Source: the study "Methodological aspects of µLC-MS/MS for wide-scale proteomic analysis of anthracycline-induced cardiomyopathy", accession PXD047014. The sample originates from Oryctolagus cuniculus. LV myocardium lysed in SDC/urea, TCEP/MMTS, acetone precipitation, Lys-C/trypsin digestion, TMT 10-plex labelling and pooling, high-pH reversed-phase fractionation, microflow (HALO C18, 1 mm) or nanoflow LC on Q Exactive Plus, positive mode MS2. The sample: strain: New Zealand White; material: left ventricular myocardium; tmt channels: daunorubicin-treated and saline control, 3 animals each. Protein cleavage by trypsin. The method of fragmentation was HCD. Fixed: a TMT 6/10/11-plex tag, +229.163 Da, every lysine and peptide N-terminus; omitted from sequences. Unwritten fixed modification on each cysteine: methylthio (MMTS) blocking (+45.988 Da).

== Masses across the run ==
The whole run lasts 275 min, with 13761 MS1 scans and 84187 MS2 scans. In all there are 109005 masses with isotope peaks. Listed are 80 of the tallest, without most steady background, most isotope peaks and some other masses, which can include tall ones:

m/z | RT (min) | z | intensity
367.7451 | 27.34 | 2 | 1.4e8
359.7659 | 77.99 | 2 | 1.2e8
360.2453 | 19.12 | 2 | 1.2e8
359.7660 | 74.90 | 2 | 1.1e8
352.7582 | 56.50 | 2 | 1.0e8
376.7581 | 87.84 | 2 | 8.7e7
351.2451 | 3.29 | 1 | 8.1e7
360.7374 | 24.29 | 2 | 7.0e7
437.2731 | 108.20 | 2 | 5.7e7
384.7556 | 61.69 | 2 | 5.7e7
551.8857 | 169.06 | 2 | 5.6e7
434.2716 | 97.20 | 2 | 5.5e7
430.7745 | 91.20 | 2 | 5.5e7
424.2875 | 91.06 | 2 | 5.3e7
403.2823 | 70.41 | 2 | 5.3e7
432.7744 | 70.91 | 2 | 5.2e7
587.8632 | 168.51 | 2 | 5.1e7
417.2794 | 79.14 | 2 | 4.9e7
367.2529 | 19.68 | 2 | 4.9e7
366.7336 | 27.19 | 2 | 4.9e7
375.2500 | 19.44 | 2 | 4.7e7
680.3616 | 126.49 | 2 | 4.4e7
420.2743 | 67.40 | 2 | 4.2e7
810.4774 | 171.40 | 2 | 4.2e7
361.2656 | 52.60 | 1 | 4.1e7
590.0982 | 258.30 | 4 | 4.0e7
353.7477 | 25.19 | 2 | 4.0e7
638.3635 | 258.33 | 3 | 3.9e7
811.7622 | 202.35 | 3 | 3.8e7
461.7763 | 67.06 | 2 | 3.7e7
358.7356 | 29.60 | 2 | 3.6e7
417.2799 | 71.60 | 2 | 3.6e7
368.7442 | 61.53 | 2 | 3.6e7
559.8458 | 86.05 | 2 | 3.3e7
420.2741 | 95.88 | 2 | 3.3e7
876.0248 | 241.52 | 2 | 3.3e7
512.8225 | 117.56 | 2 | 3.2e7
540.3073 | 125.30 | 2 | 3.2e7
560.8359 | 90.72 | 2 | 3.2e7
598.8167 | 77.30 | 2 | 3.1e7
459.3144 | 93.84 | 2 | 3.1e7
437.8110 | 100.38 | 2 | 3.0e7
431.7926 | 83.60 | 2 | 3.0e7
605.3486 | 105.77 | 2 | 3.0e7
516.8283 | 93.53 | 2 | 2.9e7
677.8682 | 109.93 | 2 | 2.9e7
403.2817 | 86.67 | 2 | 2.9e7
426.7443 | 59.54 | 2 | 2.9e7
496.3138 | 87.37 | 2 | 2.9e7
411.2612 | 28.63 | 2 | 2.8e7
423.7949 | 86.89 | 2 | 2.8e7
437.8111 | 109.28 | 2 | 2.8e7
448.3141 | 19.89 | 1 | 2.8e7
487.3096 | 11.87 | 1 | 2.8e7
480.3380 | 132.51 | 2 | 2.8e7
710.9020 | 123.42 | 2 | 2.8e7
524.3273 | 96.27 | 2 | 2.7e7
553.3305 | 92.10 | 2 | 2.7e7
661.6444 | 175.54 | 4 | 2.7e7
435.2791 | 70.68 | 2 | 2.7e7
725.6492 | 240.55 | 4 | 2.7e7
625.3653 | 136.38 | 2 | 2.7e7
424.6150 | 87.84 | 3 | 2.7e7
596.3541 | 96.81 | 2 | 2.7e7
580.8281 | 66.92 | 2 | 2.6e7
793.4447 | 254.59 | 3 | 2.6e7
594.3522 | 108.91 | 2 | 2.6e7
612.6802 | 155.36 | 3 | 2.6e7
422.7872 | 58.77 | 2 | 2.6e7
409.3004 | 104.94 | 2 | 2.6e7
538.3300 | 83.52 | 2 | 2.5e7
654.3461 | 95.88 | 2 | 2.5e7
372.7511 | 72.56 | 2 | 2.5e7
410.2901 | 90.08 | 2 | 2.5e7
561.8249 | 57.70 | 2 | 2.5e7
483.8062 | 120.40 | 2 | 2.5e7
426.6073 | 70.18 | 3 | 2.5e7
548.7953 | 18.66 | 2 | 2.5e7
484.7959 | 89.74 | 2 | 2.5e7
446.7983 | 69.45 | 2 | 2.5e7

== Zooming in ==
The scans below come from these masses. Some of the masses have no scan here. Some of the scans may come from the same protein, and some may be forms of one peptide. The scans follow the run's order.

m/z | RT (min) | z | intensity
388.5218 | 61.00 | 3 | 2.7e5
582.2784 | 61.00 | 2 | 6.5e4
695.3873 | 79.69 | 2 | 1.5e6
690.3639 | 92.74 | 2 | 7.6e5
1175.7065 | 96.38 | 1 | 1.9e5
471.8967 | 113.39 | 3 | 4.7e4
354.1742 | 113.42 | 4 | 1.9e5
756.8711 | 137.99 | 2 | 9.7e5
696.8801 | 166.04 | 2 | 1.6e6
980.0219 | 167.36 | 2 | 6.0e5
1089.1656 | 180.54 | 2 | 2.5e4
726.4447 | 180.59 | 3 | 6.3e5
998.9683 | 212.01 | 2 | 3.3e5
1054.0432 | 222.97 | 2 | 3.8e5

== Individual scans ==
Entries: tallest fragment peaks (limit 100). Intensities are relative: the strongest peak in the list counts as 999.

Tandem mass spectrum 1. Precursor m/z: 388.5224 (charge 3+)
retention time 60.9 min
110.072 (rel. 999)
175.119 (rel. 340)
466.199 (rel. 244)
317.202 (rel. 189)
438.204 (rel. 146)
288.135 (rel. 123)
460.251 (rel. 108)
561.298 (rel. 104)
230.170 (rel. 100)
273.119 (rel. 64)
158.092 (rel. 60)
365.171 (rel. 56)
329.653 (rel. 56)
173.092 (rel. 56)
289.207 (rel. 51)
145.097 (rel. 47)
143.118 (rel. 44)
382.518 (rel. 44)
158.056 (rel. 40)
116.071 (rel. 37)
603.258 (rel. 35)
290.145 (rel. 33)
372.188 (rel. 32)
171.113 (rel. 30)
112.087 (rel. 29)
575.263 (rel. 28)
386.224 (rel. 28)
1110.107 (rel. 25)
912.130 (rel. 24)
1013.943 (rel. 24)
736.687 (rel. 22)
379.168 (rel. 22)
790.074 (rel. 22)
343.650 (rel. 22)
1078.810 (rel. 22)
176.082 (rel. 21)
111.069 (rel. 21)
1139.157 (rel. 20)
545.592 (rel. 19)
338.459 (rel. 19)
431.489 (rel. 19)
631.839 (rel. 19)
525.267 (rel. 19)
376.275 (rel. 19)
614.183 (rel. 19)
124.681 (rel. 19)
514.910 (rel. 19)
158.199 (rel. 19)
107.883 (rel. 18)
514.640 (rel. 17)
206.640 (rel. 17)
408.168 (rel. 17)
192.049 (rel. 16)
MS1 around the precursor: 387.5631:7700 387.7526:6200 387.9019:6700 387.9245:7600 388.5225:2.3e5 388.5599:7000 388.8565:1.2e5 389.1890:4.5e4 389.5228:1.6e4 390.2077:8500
Annotation:
175.119  y1
290.145  y2
460.251  y4
561.298  y5
317.202  b1
466.199  b2
603.258  b3
158.092  y1-NH3
273.119  y2-NH3
372.188  y3-NH3
343.650  b4-H2O++
379.168  b5-H2O++
289.207  a1
438.204  a2
575.263  a3
382.518  prec-H2O+++
143.118  int AV-CO
145.097  int TA-CO
171.113  int AV
173.092  int TA
110.072  H immonium
112.087  R-NH3 immonium
230.170  cleaved tag
Leading candidate: SCHTAVDR
Probability correct: 99%
Protein: Serotransferrin (TF, P19134)

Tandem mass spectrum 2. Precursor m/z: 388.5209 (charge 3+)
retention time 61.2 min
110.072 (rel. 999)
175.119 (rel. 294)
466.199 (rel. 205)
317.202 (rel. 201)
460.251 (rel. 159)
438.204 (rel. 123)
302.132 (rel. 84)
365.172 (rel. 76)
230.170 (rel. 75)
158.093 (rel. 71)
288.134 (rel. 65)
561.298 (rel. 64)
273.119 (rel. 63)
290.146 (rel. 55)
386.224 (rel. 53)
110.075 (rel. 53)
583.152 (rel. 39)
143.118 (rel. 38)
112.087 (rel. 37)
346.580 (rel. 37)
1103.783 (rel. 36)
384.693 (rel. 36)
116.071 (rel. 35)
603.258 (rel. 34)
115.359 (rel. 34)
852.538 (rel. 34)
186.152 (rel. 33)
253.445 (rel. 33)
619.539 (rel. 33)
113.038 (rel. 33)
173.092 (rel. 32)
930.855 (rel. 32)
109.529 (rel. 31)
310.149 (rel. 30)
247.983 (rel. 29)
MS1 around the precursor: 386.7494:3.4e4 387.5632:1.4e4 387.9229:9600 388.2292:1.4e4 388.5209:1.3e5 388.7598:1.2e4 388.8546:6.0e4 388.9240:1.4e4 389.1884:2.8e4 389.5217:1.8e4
Same precursor as scan 1 and at about the same time. Shared peaks include scan 1's b1, b2, b3, y1, y2, y4 and y5.
Annotation:
175.119  y1
290.146  y2
460.251  y4
561.298  y5
317.202  b1
466.199  b2
603.258  b3
302.132  b3++
158.093  y1-NH3
273.119  y2-NH3
438.204  a2
173.092  int TA
310.149  int HTA
110.072  H immonium
112.087  R-NH3 immonium
230.170  cleaved tag
Leading candidate: SCHTAVDR
Probability correct: 98%
Protein: Serotransferrin (TF, P19134)

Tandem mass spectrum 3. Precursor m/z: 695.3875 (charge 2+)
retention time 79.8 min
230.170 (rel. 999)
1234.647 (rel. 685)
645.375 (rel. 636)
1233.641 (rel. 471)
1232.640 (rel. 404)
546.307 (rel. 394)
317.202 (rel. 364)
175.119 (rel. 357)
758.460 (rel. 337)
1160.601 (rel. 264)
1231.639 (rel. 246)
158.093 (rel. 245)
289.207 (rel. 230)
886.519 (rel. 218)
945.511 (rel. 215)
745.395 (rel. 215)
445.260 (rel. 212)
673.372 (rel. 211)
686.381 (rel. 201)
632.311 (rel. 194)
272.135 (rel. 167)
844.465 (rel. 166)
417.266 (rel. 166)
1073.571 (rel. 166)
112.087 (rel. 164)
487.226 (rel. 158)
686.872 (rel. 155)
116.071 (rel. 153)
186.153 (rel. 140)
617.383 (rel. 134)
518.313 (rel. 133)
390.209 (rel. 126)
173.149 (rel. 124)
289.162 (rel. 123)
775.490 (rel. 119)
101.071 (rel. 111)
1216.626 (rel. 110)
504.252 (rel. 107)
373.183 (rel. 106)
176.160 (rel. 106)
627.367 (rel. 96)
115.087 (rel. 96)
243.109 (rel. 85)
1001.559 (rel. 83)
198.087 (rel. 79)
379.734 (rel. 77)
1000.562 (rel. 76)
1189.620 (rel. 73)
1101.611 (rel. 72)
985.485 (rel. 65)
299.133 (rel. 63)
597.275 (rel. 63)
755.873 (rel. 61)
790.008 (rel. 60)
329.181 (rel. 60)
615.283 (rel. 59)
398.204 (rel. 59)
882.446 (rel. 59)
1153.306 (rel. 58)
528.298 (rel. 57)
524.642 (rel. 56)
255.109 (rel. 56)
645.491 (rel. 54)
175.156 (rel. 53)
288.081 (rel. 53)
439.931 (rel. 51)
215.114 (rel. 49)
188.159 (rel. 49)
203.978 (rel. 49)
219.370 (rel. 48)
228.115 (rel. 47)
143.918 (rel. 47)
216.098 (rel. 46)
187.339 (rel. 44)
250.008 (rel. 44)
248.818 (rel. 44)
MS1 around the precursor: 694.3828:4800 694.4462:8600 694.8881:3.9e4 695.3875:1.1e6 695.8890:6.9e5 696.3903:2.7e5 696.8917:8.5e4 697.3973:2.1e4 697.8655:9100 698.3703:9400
Annotation:
175.119  y1
289.162  y3
390.209  y4
504.252  y5
632.311  y6
745.395  y7
844.465  y8
945.511  y9
1073.571  y10
317.202  b1
445.260  b2
546.307  b3
645.375  b4
758.460  b5
886.519  b6
1000.562  b7
1101.611  b8
158.093  y1-NH3
215.114  y2-NH3
272.135  y3-NH3
373.183  y4-NH3
487.226  y5-NH3
615.283  y6-NH3
528.298  b3-H2O
627.367  b4-H2O
289.207  a1
417.266  a2
518.313  a3
617.383  a4
686.381  prec-H2O++
686.872  prec-NH3++
198.087  int NT-H2O
216.098  int NT
243.109  int QN
329.181  int QTV
101.071  Q immonium
112.087  R-NH3 immonium
230.170  cleaved tag
1001.559  b7 isotope
Leading candidate: SQTVLQNTGGR
Probability correct: 99%
Protein: Serotransferrin (TF, P19134)

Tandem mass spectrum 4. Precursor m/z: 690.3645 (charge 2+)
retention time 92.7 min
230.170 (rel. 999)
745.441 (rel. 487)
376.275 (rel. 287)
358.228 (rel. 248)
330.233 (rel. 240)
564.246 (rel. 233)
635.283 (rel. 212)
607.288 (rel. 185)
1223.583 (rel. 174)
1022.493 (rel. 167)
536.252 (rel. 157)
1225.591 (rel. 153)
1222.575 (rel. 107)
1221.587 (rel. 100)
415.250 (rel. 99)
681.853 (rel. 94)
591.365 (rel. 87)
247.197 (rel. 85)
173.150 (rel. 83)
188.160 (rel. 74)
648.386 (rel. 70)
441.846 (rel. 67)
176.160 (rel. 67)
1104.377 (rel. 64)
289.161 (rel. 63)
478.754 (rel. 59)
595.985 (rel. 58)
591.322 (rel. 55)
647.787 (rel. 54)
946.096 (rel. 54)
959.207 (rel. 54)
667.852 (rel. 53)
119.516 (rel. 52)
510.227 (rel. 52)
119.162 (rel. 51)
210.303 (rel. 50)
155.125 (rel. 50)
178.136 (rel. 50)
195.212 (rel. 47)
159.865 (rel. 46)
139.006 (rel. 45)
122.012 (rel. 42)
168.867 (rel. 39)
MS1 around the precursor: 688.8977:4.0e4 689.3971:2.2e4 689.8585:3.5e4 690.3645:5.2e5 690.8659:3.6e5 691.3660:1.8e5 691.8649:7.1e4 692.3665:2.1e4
Annotation:
376.275  y1
591.365  y3
648.386  y4
745.441  y5
1022.493  y8
358.228  b1
415.250  b2
564.246  b3
635.283  b4
330.233  a1
536.252  a3
607.288  a4
681.853  prec-NH3++
230.170  cleaved tag
Leading candidate: QGCAPGSQK
Probability correct: 99%
Protein: Serotransferrin (TF, P19134)

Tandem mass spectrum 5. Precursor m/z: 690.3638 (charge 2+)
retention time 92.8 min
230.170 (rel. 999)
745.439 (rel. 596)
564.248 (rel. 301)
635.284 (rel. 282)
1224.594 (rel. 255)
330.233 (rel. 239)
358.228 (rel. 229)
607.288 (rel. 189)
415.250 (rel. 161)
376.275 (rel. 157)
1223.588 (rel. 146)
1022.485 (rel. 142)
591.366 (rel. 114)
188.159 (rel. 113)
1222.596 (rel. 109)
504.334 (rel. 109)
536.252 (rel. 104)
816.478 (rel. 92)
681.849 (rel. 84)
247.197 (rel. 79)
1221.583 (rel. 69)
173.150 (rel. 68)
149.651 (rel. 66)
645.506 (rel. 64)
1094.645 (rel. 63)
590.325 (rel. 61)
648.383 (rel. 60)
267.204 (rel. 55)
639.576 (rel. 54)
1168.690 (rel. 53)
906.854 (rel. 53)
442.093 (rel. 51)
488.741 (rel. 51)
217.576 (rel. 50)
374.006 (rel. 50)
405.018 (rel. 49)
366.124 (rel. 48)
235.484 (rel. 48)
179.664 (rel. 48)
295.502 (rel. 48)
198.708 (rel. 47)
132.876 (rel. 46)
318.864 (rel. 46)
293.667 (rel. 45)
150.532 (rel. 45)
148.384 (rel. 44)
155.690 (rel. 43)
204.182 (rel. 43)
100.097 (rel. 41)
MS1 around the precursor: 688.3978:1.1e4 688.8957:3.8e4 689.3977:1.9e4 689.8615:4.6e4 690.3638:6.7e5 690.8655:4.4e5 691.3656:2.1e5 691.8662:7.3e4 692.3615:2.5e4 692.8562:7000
The same precursor as scan 4 and at about the same time. Shared peaks include scan 4's b1, b2, b3, b4, y1, y3, y4 and y5.
Annotation:
376.275  y1
504.334  y2
591.366  y3
648.383  y4
745.439  y5
816.478  y6
358.228  b1
415.250  b2
564.248  b3
635.284  b4
330.233  a1
536.252  a3
607.288  a4
681.849  prec-NH3++
230.170  cleaved tag
Leading candidate: QGCAPGSQK
Probability correct: 99%
Protein: Serotransferrin (TF, P19134)

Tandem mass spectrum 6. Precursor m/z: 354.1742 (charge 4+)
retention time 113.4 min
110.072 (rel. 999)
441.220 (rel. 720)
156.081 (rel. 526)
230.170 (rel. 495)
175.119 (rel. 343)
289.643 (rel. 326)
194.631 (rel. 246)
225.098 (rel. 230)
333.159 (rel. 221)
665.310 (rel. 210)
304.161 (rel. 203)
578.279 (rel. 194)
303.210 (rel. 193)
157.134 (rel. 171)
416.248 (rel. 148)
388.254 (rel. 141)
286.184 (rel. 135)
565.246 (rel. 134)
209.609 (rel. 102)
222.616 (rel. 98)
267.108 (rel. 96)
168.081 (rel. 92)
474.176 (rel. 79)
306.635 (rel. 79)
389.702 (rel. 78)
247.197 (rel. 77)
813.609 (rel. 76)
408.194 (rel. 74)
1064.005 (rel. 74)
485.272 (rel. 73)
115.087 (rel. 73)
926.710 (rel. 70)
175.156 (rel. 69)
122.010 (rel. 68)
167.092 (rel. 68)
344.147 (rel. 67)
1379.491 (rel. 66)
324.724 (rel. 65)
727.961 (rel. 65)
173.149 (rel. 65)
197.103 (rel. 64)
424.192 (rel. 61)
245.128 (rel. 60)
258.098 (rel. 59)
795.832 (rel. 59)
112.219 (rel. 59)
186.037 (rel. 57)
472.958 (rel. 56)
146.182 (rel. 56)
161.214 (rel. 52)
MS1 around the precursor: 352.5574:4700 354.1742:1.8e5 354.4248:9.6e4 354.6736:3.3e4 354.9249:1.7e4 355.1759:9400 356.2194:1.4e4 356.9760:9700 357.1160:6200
Annotation:
175.119  y1
304.161  y2
441.220  y3
578.279  y4
289.643  y4++
665.310  y5
333.159  y5++
389.702  y6++
416.248  b1
565.246  b2
424.192  y3-NH3
388.254  a1
197.103  int SH-CO
225.098  int SH
267.108  int HE
110.072  H immonium
230.170  cleaved tag
Leading candidate: WCALSHHER
Probability correct: 99%
Protein: Serotransferrin (TF, P19134)

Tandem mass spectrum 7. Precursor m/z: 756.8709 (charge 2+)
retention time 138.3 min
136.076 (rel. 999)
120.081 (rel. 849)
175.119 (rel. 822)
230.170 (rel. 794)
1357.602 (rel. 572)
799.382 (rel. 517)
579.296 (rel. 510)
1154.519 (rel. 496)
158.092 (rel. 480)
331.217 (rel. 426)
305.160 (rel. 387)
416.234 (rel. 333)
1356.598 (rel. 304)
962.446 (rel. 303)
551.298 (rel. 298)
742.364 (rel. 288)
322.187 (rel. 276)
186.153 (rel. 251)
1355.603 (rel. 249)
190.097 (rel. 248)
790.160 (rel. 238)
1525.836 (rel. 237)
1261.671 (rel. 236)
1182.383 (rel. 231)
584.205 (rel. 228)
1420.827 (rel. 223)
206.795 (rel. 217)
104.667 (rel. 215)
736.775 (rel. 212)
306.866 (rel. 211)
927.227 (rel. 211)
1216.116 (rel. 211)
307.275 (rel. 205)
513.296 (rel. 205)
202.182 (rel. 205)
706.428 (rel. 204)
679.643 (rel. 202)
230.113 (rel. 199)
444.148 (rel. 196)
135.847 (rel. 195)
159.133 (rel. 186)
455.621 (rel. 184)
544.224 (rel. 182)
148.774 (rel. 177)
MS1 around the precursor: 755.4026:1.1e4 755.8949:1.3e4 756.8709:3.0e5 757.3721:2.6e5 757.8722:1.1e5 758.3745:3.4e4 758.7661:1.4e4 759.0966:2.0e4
Annotation:
175.119  y1
322.187  y2
551.298  y5
1154.519  y10
416.234  b2
579.296  b3
742.364  b4
799.382  b5
962.446  b6
158.092  y1-NH3
305.160  y2-NH3
331.217  a1
230.113  int TGA
120.081  F immonium
136.076  Y immonium
230.170  cleaved tag
Leading candidate: EGYYGYTGAFR
Probability correct: 99%
Protein: Serotransferrin (TF, P19134)

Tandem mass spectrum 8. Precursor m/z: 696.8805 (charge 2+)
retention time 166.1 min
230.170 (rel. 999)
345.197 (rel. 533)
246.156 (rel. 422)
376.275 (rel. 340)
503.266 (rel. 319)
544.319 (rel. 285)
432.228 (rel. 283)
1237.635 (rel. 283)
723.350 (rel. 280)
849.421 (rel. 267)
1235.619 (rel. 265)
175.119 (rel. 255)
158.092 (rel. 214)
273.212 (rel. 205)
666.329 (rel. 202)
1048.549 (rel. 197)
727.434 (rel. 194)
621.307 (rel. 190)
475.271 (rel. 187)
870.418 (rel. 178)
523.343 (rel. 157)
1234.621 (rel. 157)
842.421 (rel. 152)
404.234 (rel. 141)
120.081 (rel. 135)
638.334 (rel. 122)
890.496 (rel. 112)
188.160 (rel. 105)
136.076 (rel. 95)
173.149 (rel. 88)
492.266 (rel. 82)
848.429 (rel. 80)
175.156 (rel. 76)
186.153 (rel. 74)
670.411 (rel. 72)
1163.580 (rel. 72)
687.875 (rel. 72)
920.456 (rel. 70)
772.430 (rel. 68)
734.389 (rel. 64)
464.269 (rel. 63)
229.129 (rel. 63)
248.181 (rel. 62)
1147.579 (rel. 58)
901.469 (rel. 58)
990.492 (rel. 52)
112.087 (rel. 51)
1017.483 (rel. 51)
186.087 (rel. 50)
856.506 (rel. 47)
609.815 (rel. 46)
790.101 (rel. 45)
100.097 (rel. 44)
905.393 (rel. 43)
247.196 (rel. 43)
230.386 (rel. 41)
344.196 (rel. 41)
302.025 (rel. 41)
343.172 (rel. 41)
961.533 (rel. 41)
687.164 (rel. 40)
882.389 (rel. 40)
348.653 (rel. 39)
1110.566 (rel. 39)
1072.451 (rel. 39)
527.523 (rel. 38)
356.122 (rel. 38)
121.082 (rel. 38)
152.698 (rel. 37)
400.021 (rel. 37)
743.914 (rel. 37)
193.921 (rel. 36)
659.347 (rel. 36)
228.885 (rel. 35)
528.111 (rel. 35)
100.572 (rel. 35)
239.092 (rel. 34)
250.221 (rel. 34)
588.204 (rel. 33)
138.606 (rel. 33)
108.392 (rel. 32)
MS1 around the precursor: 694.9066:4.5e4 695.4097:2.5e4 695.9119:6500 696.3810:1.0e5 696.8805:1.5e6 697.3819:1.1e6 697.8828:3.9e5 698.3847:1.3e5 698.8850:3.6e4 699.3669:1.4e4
Annotation:
376.275  y1
523.343  y2
670.411  y3
727.434  y4
890.496  y5
961.533  y6
345.197  b1
432.228  b2
503.266  b3
666.329  b4
723.350  b5
870.418  b6
1017.483  b7
404.234  a2
475.271  a3
638.334  a4
842.421  a6
687.875  prec-H2O++
120.081  F immonium
136.076  Y immonium
230.170  cleaved tag
Leading candidate: DSAYGFFK
Probability correct: 99%
Protein: Serotransferrin (TF, P19134)

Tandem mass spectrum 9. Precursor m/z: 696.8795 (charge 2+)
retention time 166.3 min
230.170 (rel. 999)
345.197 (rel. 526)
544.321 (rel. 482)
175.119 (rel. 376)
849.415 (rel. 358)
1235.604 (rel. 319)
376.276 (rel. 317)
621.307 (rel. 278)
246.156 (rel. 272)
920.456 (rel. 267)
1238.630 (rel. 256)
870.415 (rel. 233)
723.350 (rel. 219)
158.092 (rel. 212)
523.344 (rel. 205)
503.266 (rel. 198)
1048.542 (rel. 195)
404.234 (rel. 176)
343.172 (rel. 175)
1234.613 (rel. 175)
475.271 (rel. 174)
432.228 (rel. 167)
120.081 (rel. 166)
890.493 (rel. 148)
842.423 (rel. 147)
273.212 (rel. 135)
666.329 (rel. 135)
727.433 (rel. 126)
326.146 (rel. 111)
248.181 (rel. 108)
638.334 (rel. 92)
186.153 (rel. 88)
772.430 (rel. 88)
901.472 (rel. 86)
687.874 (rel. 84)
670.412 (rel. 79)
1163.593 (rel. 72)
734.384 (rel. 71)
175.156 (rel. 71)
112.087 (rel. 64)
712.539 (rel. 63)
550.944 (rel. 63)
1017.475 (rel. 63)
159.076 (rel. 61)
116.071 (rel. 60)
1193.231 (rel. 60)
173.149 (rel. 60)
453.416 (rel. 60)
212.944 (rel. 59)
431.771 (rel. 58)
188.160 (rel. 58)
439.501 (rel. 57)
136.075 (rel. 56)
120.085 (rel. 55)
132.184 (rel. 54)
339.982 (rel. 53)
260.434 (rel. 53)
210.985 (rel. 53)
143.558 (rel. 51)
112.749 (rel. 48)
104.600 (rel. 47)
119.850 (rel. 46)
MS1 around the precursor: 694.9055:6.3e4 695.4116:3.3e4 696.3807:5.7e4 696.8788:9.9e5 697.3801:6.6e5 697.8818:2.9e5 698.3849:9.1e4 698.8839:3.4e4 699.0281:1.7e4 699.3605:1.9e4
Same precursor as scan 8 and at about the same time. Shared peaks include scan 8's b4, b5, b6, y1, y2, y3, y4 and y5.
Annotation:
376.276  y1
523.344  y2
670.412  y3
727.433  y4
890.493  y5
345.197  b1
432.228  b2
503.266  b3
666.329  b4
723.350  b5
870.415  b6
404.234  a2
475.271  a3
638.334  a4
842.423  a6
687.874  prec-H2O++
120.081  F immonium
136.075  Y immonium
230.170  cleaved tag
Leading candidate: DSAYGFFK
Probability correct: 90%
Protein: Serotransferrin (TF, P19134)

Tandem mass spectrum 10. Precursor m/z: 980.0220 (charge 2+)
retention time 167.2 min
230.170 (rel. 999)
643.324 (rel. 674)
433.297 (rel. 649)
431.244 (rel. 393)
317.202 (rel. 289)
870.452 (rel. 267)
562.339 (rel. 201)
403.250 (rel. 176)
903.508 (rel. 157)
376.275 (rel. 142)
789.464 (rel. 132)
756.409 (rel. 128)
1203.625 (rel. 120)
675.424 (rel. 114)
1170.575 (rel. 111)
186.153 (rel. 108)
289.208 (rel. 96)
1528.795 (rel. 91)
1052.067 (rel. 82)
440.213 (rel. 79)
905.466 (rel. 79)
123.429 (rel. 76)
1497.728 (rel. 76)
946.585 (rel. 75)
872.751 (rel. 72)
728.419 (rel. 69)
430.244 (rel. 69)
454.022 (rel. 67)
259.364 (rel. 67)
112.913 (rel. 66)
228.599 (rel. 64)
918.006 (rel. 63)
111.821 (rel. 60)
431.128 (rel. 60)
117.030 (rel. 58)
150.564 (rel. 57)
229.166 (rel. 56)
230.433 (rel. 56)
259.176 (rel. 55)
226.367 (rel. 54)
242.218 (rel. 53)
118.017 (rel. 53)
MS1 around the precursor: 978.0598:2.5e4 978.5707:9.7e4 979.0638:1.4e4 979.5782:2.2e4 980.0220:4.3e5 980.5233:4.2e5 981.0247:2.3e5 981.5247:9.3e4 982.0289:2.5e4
Annotation:
376.275  y1
433.297  y2
562.339  y3
675.424  y4
789.464  y5
903.508  y6
1203.625  y8
1528.795  y11
317.202  b1
431.244  b2
643.324  b4
756.409  b5
870.452  b6
1170.575  b8
289.208  a1
403.250  a2
440.213  int NPDI
230.170  cleaved tag
Leading candidate: SNPDINWNNLEGK
Probability correct: 99%
Protein: Serotransferrin (TF, P19134)

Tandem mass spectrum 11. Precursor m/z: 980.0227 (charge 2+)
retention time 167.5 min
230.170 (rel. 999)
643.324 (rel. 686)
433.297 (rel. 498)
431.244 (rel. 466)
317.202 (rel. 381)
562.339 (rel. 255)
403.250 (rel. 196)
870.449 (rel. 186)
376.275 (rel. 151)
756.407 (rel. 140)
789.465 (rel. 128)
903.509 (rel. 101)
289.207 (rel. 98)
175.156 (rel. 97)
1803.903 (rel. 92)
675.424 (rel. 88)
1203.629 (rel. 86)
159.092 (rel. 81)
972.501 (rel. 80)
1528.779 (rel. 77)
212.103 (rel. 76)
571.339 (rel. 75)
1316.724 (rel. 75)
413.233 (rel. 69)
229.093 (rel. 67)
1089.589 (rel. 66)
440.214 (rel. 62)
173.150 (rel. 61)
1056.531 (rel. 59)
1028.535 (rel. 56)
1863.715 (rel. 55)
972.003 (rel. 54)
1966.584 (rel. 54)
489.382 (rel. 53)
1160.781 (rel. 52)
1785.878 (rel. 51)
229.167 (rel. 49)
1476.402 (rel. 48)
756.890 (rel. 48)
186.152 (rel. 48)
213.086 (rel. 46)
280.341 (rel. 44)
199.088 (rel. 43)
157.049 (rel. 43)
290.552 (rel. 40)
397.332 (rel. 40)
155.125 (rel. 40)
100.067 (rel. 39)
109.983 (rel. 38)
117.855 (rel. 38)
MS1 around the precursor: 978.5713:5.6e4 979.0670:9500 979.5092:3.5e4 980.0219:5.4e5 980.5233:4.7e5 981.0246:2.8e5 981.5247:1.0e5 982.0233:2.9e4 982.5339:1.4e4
The same precursor as scan 10 and at about the same time. Shared peaks include that scan's b6, y1, y2, y3, y4, y5, y6 and y8.
Annotation:
376.275  y1
433.297  y2
562.339  y3
675.424  y4
789.465  y5
903.509  y6
1089.589  y7
1203.629  y8
1316.724  y9
317.202  b1
431.244  b2
643.324  b4
756.407  b5
870.449  b6
1056.531  b7
413.233  b2-H2O
289.207  a1
403.250  a2
1028.535  a7
212.103  int NP
213.086  int PD
229.093  int NN
440.214  int NPDI
159.092  W immonium
230.170  cleaved tag
Leading candidate: SNPDINWNNLEGK
Probability correct: 99%
Protein: Serotransferrin (TF, P19134)

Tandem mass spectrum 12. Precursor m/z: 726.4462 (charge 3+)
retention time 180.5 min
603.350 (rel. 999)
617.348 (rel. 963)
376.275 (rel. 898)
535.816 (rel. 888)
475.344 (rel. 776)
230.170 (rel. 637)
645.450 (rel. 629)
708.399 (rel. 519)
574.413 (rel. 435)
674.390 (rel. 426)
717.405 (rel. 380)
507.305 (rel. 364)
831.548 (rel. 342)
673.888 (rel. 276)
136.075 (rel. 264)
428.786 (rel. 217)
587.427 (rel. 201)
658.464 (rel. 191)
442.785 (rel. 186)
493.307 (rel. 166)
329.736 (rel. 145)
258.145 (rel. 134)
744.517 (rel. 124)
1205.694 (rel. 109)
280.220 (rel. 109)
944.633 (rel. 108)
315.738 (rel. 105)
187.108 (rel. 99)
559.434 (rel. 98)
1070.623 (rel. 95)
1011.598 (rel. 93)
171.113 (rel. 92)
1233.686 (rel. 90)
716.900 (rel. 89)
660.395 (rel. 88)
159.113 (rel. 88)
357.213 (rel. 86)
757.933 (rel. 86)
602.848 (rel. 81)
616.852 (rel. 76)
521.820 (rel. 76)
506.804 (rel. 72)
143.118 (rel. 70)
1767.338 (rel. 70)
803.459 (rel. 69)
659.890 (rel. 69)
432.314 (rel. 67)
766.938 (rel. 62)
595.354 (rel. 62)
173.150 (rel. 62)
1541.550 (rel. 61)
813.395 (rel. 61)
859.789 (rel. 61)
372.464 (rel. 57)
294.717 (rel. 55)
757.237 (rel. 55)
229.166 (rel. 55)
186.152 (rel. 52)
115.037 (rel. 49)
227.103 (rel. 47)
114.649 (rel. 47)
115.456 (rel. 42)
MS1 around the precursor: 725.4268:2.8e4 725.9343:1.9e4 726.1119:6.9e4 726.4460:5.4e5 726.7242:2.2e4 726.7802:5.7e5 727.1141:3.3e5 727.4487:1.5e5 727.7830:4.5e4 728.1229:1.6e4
Annotation:
376.275  y1
475.344  y2
574.413  y3
645.450  y4
744.517  y5
831.548  y6
944.633  y7
587.427  b1
658.464  b2
329.736  b2++
442.785  b4++
507.305  b5++
1070.623  b6
535.816  b6++
1233.686  b7
617.348  b7++
673.888  b8++
717.405  b9++
766.938  b10++
708.399  b9-H2O++
757.933  b10-H2O++
559.434  a1
1205.694  a7
143.118  int VA-CO
159.113  int SV-CO
171.113  int VA
187.108  int SV
227.103  int PE
258.145  int SVA
357.213  int SVAV
136.075  Y immonium
230.170  cleaved tag
674.390  b8++ isotope
Leading candidate: KAPEEGYLSVAVVK
Probability correct: 99%
Protein: Serotransferrin (TF, P19134)

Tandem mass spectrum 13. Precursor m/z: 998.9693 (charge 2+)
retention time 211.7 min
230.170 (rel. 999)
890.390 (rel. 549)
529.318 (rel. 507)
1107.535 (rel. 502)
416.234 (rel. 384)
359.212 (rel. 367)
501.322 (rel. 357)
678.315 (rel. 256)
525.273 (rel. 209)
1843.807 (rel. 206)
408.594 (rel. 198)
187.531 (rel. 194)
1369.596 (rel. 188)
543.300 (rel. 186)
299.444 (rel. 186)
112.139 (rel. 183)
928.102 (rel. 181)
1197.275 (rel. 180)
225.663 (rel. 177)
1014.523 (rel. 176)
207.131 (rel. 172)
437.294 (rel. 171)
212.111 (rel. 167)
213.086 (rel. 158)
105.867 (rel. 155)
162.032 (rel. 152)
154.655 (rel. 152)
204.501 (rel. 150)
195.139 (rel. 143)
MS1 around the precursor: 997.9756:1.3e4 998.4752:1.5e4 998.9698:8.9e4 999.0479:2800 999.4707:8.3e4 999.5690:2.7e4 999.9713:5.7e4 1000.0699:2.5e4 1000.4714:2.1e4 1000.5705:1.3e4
Annotation:
525.273  y2
1107.535  y7
359.212  b1
416.234  b2
529.318  b3
678.315  b4
890.390  b6
501.322  a3
213.086  int PD
230.170  cleaved tag
Leading candidate: EGICPDPLQDECK
Probability correct: 99%
Protein: Serotransferrin (TF, P19134)

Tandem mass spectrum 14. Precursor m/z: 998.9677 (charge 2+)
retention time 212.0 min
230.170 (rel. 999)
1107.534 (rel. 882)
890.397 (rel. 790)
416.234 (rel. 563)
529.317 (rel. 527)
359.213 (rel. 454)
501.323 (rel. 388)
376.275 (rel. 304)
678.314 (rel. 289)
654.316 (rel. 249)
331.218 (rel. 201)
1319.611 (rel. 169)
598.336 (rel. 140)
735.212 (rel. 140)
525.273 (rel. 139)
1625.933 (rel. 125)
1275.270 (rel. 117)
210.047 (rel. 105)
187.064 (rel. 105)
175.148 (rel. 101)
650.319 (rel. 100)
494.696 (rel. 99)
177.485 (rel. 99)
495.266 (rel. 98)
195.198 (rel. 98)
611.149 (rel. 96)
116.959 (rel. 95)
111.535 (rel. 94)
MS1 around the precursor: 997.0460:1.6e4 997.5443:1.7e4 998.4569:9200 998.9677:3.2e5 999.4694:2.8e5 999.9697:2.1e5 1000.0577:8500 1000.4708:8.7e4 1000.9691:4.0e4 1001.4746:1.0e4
The same precursor as scan 13 and at about the same time. Shared peaks include that scan's b1, b2, b3, b4, b6, y2 and y7.
Annotation:
376.275  y1
525.273  y2
654.316  y3
1107.534  y7
1319.611  y9
359.213  b1
416.234  b2
529.317  b3
678.314  b4
890.397  b6
331.218  a1
501.323  a3
650.319  a4
230.170  cleaved tag
Leading candidate: EGICPDPLQDECK
Probability correct: 99%
Protein: Serotransferrin (TF, P19134)

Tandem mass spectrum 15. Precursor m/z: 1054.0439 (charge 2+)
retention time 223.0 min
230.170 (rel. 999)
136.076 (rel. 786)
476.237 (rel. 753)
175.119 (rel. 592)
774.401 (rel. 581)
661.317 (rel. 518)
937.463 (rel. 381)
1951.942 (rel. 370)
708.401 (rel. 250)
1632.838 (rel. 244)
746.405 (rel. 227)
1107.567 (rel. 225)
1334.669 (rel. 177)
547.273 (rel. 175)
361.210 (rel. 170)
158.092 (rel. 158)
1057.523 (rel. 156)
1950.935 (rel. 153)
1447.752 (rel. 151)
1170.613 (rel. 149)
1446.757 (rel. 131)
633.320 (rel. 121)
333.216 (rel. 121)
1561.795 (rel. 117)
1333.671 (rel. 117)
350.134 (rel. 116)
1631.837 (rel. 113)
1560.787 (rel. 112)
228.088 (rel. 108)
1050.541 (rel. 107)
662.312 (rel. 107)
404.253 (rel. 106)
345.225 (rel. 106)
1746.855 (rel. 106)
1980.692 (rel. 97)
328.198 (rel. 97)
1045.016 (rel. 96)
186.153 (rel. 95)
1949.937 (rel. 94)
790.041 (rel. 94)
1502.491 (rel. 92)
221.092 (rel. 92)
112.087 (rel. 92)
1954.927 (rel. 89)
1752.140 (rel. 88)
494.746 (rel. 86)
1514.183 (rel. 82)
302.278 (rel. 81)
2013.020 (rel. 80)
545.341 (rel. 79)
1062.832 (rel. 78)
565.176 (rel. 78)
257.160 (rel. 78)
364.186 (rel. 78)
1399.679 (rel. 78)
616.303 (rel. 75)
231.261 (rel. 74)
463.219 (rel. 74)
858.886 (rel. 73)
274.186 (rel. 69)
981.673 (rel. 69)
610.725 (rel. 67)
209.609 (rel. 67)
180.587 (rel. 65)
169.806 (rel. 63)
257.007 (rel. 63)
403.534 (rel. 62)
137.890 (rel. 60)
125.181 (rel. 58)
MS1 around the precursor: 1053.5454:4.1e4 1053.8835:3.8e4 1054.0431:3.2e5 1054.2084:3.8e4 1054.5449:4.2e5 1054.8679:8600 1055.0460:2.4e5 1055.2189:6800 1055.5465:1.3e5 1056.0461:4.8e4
Annotation:
175.119  y1
274.186  y2
345.225  y3
545.341  y5
708.401  y6
1057.523  y9
1170.613  y10
1333.671  y11
1446.757  y12
1560.787  y13
1631.837  y14
1746.855  y15
361.210  b1
476.237  b2
547.273  b3
661.317  b4
774.401  b5
937.463  b6
1050.541  b7
1107.567  b8
1399.679  b10
158.092  y1-NH3
257.160  y2-NH3
328.198  y3-NH3
333.216  a1
633.320  a4
746.405  a5
221.092  int GY
350.134  int GYE
364.186  int YVT
463.219  int LGYE
112.087  R-NH3 immonium
136.076  Y immonium
230.170  cleaved tag
1334.669  y11 isotope
1447.752  y12 isotope
1561.795  y13 isotope
Leading candidate: MDANLYLGYEYVTAVR
Probability correct: 99%
Protein: Serotransferrin (TF, P19134)

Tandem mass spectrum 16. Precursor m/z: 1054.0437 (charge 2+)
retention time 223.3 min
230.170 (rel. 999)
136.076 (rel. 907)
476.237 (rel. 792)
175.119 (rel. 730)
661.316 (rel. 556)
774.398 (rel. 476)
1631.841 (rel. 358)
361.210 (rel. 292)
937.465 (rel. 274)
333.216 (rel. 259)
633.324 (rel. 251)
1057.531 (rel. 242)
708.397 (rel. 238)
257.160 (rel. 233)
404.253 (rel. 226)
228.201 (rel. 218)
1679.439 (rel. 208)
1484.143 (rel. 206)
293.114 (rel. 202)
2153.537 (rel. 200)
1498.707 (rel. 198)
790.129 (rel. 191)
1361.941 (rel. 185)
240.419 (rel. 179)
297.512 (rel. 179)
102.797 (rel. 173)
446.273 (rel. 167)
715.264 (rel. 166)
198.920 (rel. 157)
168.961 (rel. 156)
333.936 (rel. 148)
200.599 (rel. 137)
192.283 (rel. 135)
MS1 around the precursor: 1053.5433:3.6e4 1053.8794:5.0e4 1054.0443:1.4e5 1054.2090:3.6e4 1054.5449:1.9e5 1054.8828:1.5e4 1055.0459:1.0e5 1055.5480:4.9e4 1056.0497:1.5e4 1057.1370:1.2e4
Same precursor as scan 15 and at about the same time. The peaks in common include that scan's b2, b4, b5, b6, y1, y6, y9 and y14.
Annotation:
175.119  y1
446.273  y4
708.397  y6
1057.531  y9
1631.841  y14
361.210  b1
476.237  b2
661.316  b4
774.398  b5
937.465  b6
257.160  y2-NH3
333.216  a1
633.324  a4
293.114  int YE
136.076  Y immonium
230.170  cleaved tag
Leading candidate: MDANLYLGYEYVTAVR
Probability correct: 99%
Protein: Serotransferrin (TF, P19134)

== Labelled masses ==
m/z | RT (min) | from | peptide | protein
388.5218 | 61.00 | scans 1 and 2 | SCHTAVDR | TF
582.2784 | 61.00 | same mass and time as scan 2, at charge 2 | SCHTAVDR | TF
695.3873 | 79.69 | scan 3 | SQTVLQNTGGR | TF
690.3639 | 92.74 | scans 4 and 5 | QGCAPGSQK | TF
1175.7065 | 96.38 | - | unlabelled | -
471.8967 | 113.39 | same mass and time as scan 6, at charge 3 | WCALSHHER | TF
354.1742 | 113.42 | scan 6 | WCALSHHER | TF
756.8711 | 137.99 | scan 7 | EGYYGYTGAFR | TF
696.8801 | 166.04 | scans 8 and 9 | DSAYGFFK | TF
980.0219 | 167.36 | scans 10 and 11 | SNPDINWNNLEGK | TF
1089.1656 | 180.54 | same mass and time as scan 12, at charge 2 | KAPEEGYLSVAVVK | TF
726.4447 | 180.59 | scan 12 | KAPEEGYLSVAVVK | TF
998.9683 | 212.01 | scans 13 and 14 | EGICPDPLQDECK | TF
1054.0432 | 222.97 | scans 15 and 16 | MDANLYLGYEYVTAVR | TF

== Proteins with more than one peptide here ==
- Scans 1, 2, 3, 4, 5, 6, 7, 8, 9, 10, 11, 12, 13, 14, 15 and 16: 10 peptides of Serotransferrin (TF, P19134). These scans cover residues 316-323, 328-343, 347-359, 363-371, 438-451, 453-465, 467-474, 500-508, 528-538 and 551-561 of its 695 residues.